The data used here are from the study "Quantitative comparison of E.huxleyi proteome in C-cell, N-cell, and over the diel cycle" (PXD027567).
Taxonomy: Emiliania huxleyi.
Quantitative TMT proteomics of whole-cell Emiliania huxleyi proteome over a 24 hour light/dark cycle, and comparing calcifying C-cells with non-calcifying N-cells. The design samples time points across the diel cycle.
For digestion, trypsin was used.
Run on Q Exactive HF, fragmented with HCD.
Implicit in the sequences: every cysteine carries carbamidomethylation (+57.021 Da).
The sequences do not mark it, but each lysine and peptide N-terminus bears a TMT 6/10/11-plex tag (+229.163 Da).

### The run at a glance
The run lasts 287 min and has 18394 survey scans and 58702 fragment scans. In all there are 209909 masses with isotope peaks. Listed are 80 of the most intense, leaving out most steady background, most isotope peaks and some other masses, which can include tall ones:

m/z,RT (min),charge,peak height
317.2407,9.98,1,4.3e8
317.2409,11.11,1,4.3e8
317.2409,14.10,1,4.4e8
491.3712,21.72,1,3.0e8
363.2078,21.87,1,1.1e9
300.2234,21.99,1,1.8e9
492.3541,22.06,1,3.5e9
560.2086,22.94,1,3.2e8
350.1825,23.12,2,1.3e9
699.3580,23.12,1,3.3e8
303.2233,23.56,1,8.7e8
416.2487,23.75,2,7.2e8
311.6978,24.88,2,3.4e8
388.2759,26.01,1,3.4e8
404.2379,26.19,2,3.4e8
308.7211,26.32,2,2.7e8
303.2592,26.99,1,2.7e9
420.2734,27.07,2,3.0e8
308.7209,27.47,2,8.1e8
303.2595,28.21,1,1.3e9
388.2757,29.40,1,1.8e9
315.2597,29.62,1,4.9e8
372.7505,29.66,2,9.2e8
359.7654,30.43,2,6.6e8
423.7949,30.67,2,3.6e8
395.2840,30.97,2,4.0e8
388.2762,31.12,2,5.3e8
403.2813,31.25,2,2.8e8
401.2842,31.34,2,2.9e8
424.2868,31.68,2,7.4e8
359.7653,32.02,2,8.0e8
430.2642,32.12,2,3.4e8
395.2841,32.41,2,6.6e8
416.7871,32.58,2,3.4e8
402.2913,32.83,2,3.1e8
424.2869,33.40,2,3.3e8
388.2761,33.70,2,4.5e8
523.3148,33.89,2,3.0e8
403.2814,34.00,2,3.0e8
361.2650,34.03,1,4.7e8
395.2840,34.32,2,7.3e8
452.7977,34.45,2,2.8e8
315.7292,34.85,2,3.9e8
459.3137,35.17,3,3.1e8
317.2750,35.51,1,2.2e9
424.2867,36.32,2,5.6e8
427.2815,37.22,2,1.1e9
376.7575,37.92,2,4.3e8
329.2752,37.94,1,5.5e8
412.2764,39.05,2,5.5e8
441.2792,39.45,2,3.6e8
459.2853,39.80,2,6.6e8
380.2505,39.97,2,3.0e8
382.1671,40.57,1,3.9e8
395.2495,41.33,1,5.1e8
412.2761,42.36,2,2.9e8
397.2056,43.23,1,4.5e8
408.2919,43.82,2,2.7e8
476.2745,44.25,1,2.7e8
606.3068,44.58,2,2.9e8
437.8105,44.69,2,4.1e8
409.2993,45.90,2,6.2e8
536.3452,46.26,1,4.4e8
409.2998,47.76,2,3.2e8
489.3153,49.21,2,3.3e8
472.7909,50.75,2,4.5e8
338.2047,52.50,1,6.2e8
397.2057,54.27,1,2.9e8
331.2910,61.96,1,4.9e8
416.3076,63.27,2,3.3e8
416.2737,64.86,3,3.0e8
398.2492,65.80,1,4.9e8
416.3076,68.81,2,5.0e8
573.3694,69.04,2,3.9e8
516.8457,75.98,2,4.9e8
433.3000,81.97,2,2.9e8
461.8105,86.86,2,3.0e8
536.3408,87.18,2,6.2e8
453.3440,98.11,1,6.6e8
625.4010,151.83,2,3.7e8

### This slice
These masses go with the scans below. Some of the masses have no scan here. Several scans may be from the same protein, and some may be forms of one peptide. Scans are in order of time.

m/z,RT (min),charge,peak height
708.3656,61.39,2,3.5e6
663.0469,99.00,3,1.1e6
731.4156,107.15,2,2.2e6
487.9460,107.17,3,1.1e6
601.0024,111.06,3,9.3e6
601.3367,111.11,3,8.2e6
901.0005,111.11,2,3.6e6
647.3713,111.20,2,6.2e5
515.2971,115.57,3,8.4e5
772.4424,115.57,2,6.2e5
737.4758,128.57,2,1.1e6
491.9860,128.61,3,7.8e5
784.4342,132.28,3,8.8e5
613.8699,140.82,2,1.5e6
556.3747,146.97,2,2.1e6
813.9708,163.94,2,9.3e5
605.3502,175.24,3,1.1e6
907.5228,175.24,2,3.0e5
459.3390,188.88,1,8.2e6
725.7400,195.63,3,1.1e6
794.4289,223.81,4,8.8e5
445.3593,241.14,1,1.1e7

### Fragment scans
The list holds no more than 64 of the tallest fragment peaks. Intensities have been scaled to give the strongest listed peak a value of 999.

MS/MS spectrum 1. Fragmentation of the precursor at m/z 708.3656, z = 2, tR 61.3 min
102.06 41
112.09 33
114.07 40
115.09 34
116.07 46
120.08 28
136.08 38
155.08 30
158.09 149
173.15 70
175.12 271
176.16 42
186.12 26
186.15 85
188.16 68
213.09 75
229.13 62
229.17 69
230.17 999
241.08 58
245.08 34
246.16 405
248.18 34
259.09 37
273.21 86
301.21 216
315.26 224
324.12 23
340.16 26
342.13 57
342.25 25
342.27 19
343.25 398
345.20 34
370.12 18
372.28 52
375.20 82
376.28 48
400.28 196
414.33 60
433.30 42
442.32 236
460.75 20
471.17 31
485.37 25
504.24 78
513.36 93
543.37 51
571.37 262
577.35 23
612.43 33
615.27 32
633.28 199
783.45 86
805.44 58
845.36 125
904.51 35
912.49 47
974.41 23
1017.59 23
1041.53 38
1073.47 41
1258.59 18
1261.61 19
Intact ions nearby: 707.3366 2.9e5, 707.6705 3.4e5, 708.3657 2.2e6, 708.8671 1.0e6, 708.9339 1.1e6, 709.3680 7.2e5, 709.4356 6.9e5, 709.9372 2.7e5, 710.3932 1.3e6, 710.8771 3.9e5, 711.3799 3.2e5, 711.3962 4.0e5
Proposed peptides:
1. LVEPDEEEAR (99%)
Source protein: Uncharacterized protein (EMIHUDRAFT_109849, R1FEC8)
Assignments: {"y1": 175.12, "y2": 246.16, "y3": 375.20, "y4": 504.24, "y5": 633.28, "y7": 845.36, "y8": 974.41, "y9": 1073.47, "b1": 343.25, "b2": 442.32, "b3": 571.37, "b5": 783.45, "b6": 912.49, "b7": 1041.53, "y1-NH3": 158.09, "y2-NH3": 229.13, "y5-H2O": 615.27, "a1": 315.26, "a2": 414.33, "a3": 543.37, "PD internal": 213.09, "EE-H2O internal": 241.08, "DE internal": 245.08, "EE internal": 259.09, "EPD-H2O internal": 324.12, "EPD internal": 342.13, "EPDE internal": 471.17, "immonium E": 102.06, "immonium R-NH3": 112.09, "tag ion": 230.17}
Probable second peptide in the scan: AVIVGGNGSGK (2+), giving y1 376.28, b2 400.28, y2 433.30, b3 513.36, y4 577.35, b4 612.43, y7 805.44, y8 904.51, y9 1017.59

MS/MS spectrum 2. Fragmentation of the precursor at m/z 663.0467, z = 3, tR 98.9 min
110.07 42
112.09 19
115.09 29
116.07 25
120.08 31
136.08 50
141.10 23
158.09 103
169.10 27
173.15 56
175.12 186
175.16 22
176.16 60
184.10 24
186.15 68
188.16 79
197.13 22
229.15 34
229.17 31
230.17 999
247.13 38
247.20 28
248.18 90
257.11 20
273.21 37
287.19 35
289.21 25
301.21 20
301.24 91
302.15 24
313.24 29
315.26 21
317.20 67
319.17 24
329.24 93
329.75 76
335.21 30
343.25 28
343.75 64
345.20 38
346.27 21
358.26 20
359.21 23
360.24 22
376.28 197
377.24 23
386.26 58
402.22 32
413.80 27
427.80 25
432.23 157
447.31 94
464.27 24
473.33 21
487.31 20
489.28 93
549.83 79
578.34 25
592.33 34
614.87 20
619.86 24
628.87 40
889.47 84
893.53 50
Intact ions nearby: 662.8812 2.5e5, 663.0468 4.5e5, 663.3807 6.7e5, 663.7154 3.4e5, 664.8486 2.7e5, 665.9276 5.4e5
Proposed peptides:
1. VKPAEDGTLEGLSGR (99%)
Source protein: tripeptidyl-peptidase II (EHUX00137_LOCUS27217, A0A7S3WM75)
Assignments: {"y1": 175.12, "y3": 319.17, "y5": 489.28, "y9": 889.47, "b1": 329.24, "b2²⁺": 343.75, "b4²⁺": 427.80, "b6²⁺": 549.83, "b7²⁺": 578.34, "b8²⁺": 628.87, "y1-NH3": 158.09, "y3-NH3": 302.15, "b8-H2O²⁺": 619.86, "a1": 301.24, "immonium R-NH3": 112.09, "tag ion": 230.17}

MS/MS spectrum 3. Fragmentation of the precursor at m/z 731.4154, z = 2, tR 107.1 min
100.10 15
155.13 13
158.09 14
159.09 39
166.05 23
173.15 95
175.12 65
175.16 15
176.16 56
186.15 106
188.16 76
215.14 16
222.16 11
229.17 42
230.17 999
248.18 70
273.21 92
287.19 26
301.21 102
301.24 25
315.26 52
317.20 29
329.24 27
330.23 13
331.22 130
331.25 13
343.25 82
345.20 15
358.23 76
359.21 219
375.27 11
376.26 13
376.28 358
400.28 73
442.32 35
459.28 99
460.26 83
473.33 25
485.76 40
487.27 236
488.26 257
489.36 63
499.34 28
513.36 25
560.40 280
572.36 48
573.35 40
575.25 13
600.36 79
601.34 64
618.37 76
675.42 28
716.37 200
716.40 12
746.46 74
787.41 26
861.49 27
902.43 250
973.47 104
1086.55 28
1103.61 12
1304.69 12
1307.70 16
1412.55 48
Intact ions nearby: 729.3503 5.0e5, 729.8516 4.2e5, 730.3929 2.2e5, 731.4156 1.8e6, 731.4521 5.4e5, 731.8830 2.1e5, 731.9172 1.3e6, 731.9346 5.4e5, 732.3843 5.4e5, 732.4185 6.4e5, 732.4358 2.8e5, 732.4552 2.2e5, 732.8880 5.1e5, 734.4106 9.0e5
Proposed peptides:
1. EELDADAIK (99%)
Source protein: ATP synthase delta chain, mitochondrial (EMIHUDRAFT_70361, R1FWB3)
Assignments: {"y1": 376.28, "y2": 489.36, "y3": 560.40, "y4": 675.42, "y5": 746.46, "y6": 861.49, "y8": 1103.61, "b1": 359.21, "b2": 488.26, "b3": 601.34, "b4": 716.37, "b5": 787.41, "b6": 902.43, "b7": 973.47, "b8": 1086.55, "a1": 331.22, "a2": 460.26, "a3": 573.35, "tag ion": 230.17}

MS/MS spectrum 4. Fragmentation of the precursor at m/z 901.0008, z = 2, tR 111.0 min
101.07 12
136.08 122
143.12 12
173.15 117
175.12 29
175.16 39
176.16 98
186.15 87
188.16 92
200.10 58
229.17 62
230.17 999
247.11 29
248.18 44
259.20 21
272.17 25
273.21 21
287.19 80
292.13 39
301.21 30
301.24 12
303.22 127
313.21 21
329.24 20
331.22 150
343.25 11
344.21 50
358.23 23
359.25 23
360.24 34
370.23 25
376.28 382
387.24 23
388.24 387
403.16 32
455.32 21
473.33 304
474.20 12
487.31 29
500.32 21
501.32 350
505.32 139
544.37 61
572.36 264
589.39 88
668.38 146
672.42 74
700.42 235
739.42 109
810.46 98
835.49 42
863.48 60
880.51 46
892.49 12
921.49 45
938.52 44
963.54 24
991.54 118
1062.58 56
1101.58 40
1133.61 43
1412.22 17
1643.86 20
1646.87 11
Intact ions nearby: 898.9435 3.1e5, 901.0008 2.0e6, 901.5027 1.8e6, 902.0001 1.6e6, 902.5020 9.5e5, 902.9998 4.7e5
Proposed peptides:
1. TGLAQYQAAYEK (99%)
Source protein: ATP synthase delta chain, mitochondrial (EMIHUDRAFT_70361, R1FWB3)
Assignments: {"y1": 376.28, "y2": 505.32, "y3": 668.38, "y4": 739.42, "y5": 810.46, "y6": 938.52, "y7": 1101.58, "b1": 331.22, "b2": 388.24, "b3": 501.32, "b4": 572.36, "b5": 700.42, "b6": 863.48, "b7": 991.54, "b8": 1062.58, "b9": 1133.61, "y1-NH3": 359.25, "y2-H2O": 487.31, "y6-NH3": 921.49, "b2-H2O": 370.23, "a1": 303.22, "a2": 360.24, "a3": 473.33, "a4": 544.37, "a5": 672.42, "a6": 835.49, "a7": 963.54, "p-NH3²⁺": 892.49, "AQ internal": 200.10, "QY internal": 292.13, "immonium Q": 101.07, "immonium Y": 136.08, "tag ion": 230.17}

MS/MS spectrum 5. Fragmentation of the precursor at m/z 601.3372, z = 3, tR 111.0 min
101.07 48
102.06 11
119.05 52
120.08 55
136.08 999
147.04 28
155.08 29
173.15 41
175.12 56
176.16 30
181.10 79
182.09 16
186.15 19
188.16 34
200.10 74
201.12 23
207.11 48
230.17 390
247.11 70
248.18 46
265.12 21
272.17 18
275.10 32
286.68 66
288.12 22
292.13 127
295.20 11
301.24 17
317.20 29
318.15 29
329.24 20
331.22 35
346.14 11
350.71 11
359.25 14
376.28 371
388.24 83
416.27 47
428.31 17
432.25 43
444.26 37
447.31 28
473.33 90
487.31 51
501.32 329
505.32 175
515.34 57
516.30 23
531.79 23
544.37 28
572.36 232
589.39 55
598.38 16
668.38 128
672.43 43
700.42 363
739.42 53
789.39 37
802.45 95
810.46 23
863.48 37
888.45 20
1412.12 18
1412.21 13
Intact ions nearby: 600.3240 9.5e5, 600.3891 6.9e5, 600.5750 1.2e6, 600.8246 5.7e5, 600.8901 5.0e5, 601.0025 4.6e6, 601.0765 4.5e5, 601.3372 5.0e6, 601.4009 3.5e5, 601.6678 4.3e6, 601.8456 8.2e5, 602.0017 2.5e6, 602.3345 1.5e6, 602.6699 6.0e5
Proposed peptides:
1. TGLAQYQAAYEK via the M+1 peak (99%)
Source protein: ATP synthase delta chain, mitochondrial (EMIHUDRAFT_70361, R1FWB3)
Assignments: {"y1": 376.28, "y2": 505.32, "y3": 668.38, "y4": 739.42, "y5": 810.46, "b1": 331.22, "b2": 388.24, "b3": 501.32, "b4": 572.36, "b5": 700.42, "b6": 863.48, "y1-NH3": 359.25, "y2-H2O": 487.31, "a3": 473.33, "a4": 544.37, "a5": 672.43, "AQ internal": 200.10, "QY internal": 292.13, "immonium Q": 101.07, "immonium E": 102.06, "immonium Y": 136.08, "tag ion": 230.17}

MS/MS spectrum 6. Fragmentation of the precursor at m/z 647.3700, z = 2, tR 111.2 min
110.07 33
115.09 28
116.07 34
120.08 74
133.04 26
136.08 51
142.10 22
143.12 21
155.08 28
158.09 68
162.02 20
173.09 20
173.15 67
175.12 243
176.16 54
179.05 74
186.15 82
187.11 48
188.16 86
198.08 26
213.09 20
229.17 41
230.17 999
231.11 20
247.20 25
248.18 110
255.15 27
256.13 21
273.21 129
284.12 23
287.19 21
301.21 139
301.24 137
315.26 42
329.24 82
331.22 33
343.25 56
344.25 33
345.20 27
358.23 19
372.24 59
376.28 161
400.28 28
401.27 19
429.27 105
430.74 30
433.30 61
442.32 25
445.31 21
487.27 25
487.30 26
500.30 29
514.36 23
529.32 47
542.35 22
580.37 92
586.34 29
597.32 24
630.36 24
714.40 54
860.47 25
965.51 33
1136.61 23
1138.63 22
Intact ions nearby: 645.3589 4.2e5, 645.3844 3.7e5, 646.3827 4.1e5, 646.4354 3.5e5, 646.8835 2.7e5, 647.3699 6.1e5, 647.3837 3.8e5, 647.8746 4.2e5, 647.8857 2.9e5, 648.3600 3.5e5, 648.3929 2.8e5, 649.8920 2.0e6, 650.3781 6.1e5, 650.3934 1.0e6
Proposed peptides:
1. VAETFTAAVR (50%)
2. something else (50%)
Source protein: tripeptidyl-peptidase II (EHUX00137_LOCUS27217, A0A7S3WM75), if the peptide is right
Assignments: {"y1": 175.12, "y9": 965.51, "b1": 329.24, "b2": 400.28, "b3": 529.32, "b4": 630.36, "y1-NH3": 158.09, "b6-H2O": 860.47, "a1": 301.24, "immonium F": 120.08, "tag ion": 230.17}
Probable second peptide in the scan: AAGLGDFGK (2+), giving b2 372.24, y1 376.28, b3 429.27, y2 433.30, b4 542.35, y3 580.37, b6 714.40

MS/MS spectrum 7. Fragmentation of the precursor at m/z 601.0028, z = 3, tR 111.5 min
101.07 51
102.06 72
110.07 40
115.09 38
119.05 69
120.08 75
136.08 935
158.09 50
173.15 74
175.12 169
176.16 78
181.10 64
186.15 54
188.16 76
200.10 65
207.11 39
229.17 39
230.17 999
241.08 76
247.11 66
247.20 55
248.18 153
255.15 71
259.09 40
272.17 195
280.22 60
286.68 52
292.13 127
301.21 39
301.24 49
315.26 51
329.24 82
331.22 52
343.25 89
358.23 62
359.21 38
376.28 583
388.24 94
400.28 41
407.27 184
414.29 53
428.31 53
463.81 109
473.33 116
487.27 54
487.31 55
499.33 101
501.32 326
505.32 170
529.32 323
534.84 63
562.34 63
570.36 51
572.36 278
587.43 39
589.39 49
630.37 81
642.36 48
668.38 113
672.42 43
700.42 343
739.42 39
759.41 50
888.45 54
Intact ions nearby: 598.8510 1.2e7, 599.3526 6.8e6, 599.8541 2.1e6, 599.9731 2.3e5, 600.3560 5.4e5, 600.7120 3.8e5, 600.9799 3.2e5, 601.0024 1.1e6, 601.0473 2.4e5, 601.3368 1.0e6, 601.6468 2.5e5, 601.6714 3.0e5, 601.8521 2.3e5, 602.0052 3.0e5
Same neutral mass as scan 4, at another charge. The peaks in common include that scan's b2, b3, b4, b5, y1, y2, y3 and y4.
Proposed peptides:
1. TGLAQYQAAYEK (99%)
Source protein: ATP synthase delta chain, mitochondrial (EMIHUDRAFT_70361, R1FWB3)
Assignments: {"y1": 376.28, "y2": 505.32, "y3": 668.38, "y4": 739.42, "b1": 331.22, "b2": 388.24, "b3": 501.32, "b4": 572.36, "b5": 700.42, "y2-H2O": 487.31, "a3": 473.33, "a5": 672.42, "immonium Q": 101.07, "immonium E": 102.06, "immonium Y": 136.08, "tag ion": 230.17}

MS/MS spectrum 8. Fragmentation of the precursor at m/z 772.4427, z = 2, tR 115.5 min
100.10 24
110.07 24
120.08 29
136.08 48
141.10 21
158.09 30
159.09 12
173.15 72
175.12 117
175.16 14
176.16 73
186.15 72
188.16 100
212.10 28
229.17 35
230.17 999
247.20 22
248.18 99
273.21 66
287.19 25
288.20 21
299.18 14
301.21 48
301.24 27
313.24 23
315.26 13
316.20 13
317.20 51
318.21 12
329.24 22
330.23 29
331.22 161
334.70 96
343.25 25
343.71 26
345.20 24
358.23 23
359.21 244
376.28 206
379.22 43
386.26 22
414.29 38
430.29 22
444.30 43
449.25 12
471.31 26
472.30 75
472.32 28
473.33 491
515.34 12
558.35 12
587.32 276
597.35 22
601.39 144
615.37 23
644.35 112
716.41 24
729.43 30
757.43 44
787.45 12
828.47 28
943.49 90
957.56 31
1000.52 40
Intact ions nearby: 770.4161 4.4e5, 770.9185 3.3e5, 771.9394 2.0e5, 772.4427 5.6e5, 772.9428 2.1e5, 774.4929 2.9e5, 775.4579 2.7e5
Proposed peptides:
1. ELDGLADGAPK (99%)
Source protein: tripeptidyl-peptidase II (EHUX00137_LOCUS27217, A0A7S3WM75)
Assignments: {"y1": 376.28, "y2": 473.33, "y4": 601.39, "y5": 716.41, "y6": 787.45, "y8": 957.56, "b1": 359.21, "b2": 472.30, "b3": 587.32, "b4": 644.35, "b5": 757.43, "b6": 828.47, "b7": 943.49, "b8": 1000.52, "a1": 331.22, "a2": 444.30, "a5": 729.43, "tag ion": 230.17}

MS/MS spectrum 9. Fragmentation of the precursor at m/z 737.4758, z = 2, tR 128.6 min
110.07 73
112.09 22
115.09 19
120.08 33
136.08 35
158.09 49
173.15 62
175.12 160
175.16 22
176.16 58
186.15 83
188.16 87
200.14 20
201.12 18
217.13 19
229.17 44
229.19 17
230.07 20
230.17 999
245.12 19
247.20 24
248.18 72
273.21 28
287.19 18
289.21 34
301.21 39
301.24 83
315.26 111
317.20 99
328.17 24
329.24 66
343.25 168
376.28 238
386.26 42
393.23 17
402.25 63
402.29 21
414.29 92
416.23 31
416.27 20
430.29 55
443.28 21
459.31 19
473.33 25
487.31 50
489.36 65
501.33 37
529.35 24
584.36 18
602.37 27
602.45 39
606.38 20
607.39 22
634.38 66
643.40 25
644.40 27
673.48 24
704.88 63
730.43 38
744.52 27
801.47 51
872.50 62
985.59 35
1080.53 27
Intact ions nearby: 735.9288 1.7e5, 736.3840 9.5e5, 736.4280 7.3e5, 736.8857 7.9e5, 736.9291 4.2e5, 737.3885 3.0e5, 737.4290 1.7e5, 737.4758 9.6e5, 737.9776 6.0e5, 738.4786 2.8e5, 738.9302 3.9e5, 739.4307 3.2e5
Proposed peptides:
1. LASTQAALIK (99%)
Source protein: SGNH hydrolase-type esterase domain-containing protein (EHUX00137_LOCUS9233, A0A7S3W4Z5)
Assignments: {"y1": 376.28, "y2": 489.36, "y3": 602.45, "y4": 673.48, "y5": 744.52, "b1": 343.25, "b2": 414.29, "b3": 501.33, "b4": 602.37, "b5": 730.43, "b6": 801.47, "b7": 872.50, "b8": 985.59, "b4-H2O": 584.36, "a1": 315.26, "a3": 473.33, "tag ion": 230.17}

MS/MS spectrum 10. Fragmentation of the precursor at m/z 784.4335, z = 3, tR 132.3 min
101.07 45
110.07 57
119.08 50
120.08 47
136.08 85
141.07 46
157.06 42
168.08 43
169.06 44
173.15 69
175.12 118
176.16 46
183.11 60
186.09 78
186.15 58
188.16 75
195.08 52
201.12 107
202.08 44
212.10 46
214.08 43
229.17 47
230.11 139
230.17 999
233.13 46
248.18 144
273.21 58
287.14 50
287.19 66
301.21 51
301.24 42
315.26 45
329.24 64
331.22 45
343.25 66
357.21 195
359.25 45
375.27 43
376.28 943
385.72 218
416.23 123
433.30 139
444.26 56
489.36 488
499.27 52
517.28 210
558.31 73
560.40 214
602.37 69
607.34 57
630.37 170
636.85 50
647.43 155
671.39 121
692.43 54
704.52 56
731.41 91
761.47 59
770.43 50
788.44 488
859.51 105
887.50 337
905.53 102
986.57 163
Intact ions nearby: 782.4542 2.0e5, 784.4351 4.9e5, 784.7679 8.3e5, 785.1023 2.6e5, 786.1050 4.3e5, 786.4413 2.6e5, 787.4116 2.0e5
Proposed peptides:
1. GETLTGVVTQGSSGSNSALK (99%)
Source protein: SGNH hydrolase-type esterase domain-containing protein (EHUX00137_LOCUS9233, A0A7S3W4Z5)
Assignments: {"y1": 376.28, "y2": 489.36, "y3": 560.40, "y4": 647.43, "y5": 761.47, "y7": 905.53, "b1": 287.19, "b2": 416.23, "b3": 517.28, "b4": 630.37, "b5": 731.41, "b6": 788.44, "b7": 887.50, "b8": 986.57, "y1-NH3": 359.25, "b3-H2O": 499.27, "b6-H2O": 770.43, "a4": 602.37, "a7": 859.51, "VT-H2O internal": 183.11, "QG internal": 186.09, "VT internal": 201.12, "SN internal": 202.08, "TQ-H2O internal": 212.10, "TQ internal": 230.11, "TQG internal": 287.14, "immonium Q": 101.07, "tag ion": 230.17}

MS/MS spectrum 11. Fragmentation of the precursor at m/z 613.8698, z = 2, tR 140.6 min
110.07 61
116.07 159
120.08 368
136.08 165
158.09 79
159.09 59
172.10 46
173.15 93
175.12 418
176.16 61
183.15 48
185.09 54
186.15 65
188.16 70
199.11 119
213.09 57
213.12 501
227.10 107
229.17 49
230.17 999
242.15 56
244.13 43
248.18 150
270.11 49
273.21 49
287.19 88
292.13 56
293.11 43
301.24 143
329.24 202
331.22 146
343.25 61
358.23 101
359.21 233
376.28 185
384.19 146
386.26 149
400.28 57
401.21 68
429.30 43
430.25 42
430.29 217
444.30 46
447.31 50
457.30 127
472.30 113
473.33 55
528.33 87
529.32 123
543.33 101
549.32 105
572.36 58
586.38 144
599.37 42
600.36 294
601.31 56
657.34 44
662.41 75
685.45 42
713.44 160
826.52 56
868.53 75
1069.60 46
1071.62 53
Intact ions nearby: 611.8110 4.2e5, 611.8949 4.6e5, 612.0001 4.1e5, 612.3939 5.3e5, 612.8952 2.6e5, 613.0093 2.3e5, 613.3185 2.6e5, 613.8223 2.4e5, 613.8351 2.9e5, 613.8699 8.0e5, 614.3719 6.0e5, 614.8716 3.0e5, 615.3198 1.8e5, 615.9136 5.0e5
Proposed peptides:
1. ELGALLPER (90%)
Source protein: Uncharacterized protein (EMIHUDRAFT_109849, R1FEC8)
Assignments: {"y1": 175.12, "y3": 401.21, "y8": 868.53, "b1": 359.21, "b2": 472.30, "b3": 529.32, "b4": 600.36, "b5": 713.44, "b6": 826.52, "y1-NH3": 158.09, "y3-NH3": 384.19, "a1": 331.22, "a2": 444.30, "a4": 572.36, "a5": 685.45, "LGA internal": 242.15, "tag ion": 230.17}

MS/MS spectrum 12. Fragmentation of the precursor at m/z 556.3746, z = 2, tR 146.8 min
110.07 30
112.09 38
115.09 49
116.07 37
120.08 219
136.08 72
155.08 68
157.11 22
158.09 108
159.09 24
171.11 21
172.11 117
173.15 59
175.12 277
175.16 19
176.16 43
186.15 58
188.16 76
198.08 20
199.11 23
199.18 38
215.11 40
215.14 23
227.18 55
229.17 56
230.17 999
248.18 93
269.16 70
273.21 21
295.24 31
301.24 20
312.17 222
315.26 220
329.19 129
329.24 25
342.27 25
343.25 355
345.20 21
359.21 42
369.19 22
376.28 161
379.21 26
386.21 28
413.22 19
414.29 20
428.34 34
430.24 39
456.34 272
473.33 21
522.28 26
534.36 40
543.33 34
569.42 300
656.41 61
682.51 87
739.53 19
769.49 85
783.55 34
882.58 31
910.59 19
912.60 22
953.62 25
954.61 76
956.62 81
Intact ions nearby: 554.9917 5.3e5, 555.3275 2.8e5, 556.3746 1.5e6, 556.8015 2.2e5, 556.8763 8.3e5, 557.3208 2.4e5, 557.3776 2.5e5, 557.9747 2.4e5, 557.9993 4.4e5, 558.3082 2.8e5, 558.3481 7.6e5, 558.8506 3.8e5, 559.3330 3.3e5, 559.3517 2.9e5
Proposed peptides:
1. IILITPGR (99%)
Source protein: SGNH hydrolase-type esterase domain-containing protein (EHUX00137_LOCUS9233, A0A7S3W4Z5)
Assignments: {"y1": 175.12, "y3": 329.19, "y4": 430.24, "y5": 543.33, "y6": 656.41, "y7": 769.49, "b1": 343.25, "b2": 456.34, "b3": 569.42, "b4": 682.51, "b5": 783.55, "y1-H2O": 157.11, "y1-NH3": 158.09, "y2-NH3": 215.11, "y3-NH3": 312.17, "y4-NH3": 413.22, "a1": 315.26, "a2": 428.34, "PG internal": 155.08, "TP-CO internal": 171.11, "TP internal": 199.11, "IL-CO internal": 199.18, "IT internal": 215.14, "IL internal": 227.18, "immonium R-NH3": 112.09, "tag ion": 230.17}

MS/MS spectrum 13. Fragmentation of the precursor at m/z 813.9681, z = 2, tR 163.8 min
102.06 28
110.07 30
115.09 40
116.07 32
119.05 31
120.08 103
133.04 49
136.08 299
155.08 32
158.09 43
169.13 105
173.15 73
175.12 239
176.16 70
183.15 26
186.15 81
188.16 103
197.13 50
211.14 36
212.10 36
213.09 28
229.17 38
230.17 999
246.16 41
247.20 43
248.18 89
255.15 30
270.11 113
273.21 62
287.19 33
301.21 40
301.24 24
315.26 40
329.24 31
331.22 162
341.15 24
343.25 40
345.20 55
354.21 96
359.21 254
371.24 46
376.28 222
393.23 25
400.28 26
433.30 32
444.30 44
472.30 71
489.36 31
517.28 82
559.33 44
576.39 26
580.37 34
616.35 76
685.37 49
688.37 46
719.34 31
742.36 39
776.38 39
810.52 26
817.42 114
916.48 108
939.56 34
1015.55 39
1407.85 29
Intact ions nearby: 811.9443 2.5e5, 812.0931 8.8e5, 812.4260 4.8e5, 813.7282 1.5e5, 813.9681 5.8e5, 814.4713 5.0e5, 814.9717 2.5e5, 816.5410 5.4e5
Proposed peptides:
1. ELSEEVVQLPVR (99%)
Source protein: tripeptidyl-peptidase II (EHUX00137_LOCUS27217, A0A7S3WM75)
Assignments: {"y1": 175.12, "y3": 371.24, "y7": 810.52, "y8": 939.56, "b1": 359.21, "b2": 472.30, "b3": 559.33, "b4": 688.37, "b5": 817.42, "b6": 916.48, "b7": 1015.55, "y1-NH3": 158.09, "y3-NH3": 354.21, "a1": 331.22, "a2": 444.30, "immonium E": 102.06, "tag ion": 230.17}

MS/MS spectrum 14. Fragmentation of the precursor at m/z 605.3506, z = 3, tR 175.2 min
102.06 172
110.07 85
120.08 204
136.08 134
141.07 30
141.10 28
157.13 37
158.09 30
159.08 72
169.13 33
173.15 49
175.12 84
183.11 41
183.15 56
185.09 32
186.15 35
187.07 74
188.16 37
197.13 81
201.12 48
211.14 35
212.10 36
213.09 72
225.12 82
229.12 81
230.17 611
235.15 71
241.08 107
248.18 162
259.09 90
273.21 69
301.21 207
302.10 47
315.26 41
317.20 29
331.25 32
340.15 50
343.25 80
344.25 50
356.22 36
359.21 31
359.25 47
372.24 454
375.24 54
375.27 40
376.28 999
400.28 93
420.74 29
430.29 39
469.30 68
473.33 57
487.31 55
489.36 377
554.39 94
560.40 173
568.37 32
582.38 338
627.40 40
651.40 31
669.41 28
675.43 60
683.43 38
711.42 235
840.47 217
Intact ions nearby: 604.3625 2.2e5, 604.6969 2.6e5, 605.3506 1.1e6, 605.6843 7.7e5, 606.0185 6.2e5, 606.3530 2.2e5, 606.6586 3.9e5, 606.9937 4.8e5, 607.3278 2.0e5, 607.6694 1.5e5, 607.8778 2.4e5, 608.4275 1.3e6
Compared with scan 3, this peptide measures about 352.21 Da heavier. Shared peaks include scan 3's y1, y2, y3 and y4. Shifted by that mass: scan 3's b1 to 711.42 (b5 here), b2 to 840.47 (b6 here).
Proposed peptides:
1. AAPLEELDADAIK (99%)
Source protein: ATP synthase delta chain, mitochondrial (EMIHUDRAFT_70361, R1FWB3)
Assignments: {"y1": 376.28, "y2": 489.36, "y3": 560.40, "y4": 675.43, "b1": 301.21, "b2": 372.24, "b3": 469.30, "b4": 582.38, "b5": 711.42, "b6": 840.47, "y1-NH3": 359.25, "a1": 273.21, "a2": 344.25, "a4": 554.39, "a5": 683.43, "DA-CO internal": 159.08, "PL-CO internal": 183.15, "DA internal": 187.07, "LD-CO internal": 201.12, "PL internal": 211.14, "LD internal": 229.12, "EE-H2O internal": 241.08, "EE internal": 259.09, "DAD internal": 302.10, "immonium E": 102.06, "tag ion": 230.17}

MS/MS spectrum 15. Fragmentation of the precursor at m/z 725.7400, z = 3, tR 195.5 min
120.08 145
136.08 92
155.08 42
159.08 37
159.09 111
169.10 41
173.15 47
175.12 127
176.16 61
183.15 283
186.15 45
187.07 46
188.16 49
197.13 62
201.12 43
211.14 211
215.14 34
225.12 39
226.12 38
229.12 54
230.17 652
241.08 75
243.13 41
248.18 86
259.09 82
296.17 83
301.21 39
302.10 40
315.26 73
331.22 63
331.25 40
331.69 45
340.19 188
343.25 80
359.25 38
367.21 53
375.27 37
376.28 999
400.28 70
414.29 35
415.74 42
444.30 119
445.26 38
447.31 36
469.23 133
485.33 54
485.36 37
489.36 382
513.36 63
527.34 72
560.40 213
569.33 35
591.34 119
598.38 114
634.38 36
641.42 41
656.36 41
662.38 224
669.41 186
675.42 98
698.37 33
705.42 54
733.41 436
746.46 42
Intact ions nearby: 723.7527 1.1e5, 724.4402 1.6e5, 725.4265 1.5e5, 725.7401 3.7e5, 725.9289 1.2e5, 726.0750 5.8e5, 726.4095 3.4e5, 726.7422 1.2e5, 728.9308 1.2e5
Against scan 14, this peptide measures about 361.17 Da heavier. The peaks in common include that scan's y1, y2, y3 and y4. Moved by the same mass: that scan's b1 to 662.38 (b4 here), b2 to 733.41 (b5 here).
Proposed peptides:
1. TLM(ox)AAPLEELDADAIK (99%)
Source protein: ATP synthase delta chain, mitochondrial (EMIHUDRAFT_70361, R1FWB3)
Assignments: {"y1": 376.28, "y2": 489.36, "y3": 560.40, "y4": 675.42, "y5": 746.46, "b1": 331.22, "b2": 444.30, "b3": 591.34, "b4": 662.38, "b5": 733.41, "y1-NH3": 359.25, "b3-CH4SO": 527.34, "b4-CH4SO": 598.38, "b5-CH4SO": 669.41, "a4": 634.38, "a5": 705.42, "DAD internal": 302.10, "PLE internal": 340.19, "PLEE internal": 469.23, "tag ion": 230.17}

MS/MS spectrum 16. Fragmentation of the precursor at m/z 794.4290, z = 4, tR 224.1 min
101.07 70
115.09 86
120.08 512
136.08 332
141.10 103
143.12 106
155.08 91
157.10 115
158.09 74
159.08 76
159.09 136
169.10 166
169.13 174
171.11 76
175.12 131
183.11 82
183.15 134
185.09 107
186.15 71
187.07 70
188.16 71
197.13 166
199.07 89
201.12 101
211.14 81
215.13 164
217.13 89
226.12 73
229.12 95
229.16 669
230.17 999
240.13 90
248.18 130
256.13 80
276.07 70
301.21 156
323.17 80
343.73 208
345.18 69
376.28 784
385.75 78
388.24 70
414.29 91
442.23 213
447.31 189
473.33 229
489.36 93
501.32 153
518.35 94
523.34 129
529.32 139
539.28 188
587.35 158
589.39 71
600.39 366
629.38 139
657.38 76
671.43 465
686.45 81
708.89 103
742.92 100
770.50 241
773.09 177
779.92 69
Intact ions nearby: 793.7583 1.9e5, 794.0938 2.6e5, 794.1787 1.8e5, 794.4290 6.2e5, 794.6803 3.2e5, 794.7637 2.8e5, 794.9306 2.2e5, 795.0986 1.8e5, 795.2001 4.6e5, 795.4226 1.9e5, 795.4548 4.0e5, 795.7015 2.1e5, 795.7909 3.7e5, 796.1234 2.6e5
Proposed peptides:
1. GTLVAVLDTGCDLAAAGLQETSDGRPK via the M+1 peak (90%)
Source protein: tripeptidyl-peptidase II (EHUX00137_LOCUS27217, A0A7S3WM75)
Assignments: {"y1": 376.28, "y2": 473.33, "y4": 686.45, "y4²⁺": 343.73, "y11²⁺": 708.89, "y13²⁺": 779.92, "b2": 388.24, "b3": 501.32, "b4": 600.39, "b5": 671.43, "b6": 770.50, "immonium Q": 101.07, "tag ion": 230.17}

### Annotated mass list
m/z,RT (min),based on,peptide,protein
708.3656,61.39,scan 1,LVEPDEEEAR,Uncharacterized protein (R1FEC8)
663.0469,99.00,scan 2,VKPAEDGTLEGLSGR,tripeptidyl-peptidase II (A0A7S3WM75)
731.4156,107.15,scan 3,EELDADAIK,"ATP synthase delta chain, mitochondrial (R1FWB3)"
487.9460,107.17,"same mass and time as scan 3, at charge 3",EELDADAIK,"ATP synthase delta chain, mitochondrial (R1FWB3)"
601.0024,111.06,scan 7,TGLAQYQAAYEK,"ATP synthase delta chain, mitochondrial (R1FWB3)"
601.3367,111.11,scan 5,TGLAQYQAAYEK via the M+1 peak,"ATP synthase delta chain, mitochondrial (R1FWB3)"
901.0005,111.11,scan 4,TGLAQYQAAYEK,"ATP synthase delta chain, mitochondrial (R1FWB3)"
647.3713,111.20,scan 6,VAETFTAAVR (only a guess),"tripeptidyl-peptidase II (A0A7S3WM75), if the peptide is right"
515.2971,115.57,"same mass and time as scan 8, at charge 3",ELDGLADGAPK,tripeptidyl-peptidase II (A0A7S3WM75)
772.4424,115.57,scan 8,ELDGLADGAPK,tripeptidyl-peptidase II (A0A7S3WM75)
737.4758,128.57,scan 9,LASTQAALIK,SGNH hydrolase-type esterase domain-containing protein (A0A7S3W4Z5)
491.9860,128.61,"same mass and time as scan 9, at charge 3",LASTQAALIK,SGNH hydrolase-type esterase domain-containing protein (A0A7S3W4Z5)
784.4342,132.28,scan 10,GETLTGVVTQGSSGSNSALK,SGNH hydrolase-type esterase domain-containing protein (A0A7S3W4Z5)
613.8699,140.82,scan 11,ELGALLPER,Uncharacterized protein (R1FEC8)
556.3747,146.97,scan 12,IILITPGR,SGNH hydrolase-type esterase domain-containing protein (A0A7S3W4Z5)
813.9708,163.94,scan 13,ELSEEVVQLPVR,tripeptidyl-peptidase II (A0A7S3WM75)
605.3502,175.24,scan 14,AAPLEELDADAIK,"ATP synthase delta chain, mitochondrial (R1FWB3)"
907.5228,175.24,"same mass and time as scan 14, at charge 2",AAPLEELDADAIK,"ATP synthase delta chain, mitochondrial (R1FWB3)"
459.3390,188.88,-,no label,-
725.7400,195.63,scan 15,TLM(ox)AAPLEELDADAIK,"ATP synthase delta chain, mitochondrial (R1FWB3)"
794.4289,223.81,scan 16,GTLVAVLDTGCDLAAAGLQETSDGRPK via the M+1 peak,tripeptidyl-peptidase II (A0A7S3WM75)
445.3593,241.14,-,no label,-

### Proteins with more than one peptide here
- Scans 1 and 11: 2 peptides of Uncharacterized protein (EMIHUDRAFT_109849, R1FEC8). These scans cover residues 234-242 and 334-343 of its 394 residues.
- Scans 2, 8, 13 and 16: 4 peptides of tripeptidyl-peptidase II (EHUX00137_LOCUS27217, A0A7S3WM75). These scans cover residues 30-56, 75-89, 146-156 and 736-747 of its 1336 residues. Scan 6 may belong here too.
- Scans 3, 4, 5, 7, 14 and 15: 4 peptides of ATP synthase delta chain, mitochondrial (EMIHUDRAFT_70361, R1FWB3). These scans cover residues 157-184 of its 290 residues.
- Scans 9, 10 and 12: 3 peptides of SGNH hydrolase-type esterase domain-containing protein (EHUX00137_LOCUS9233, A0A7S3W4Z5). These scans cover residues 42-51, 262-269 and 293-312 of its 424 residues.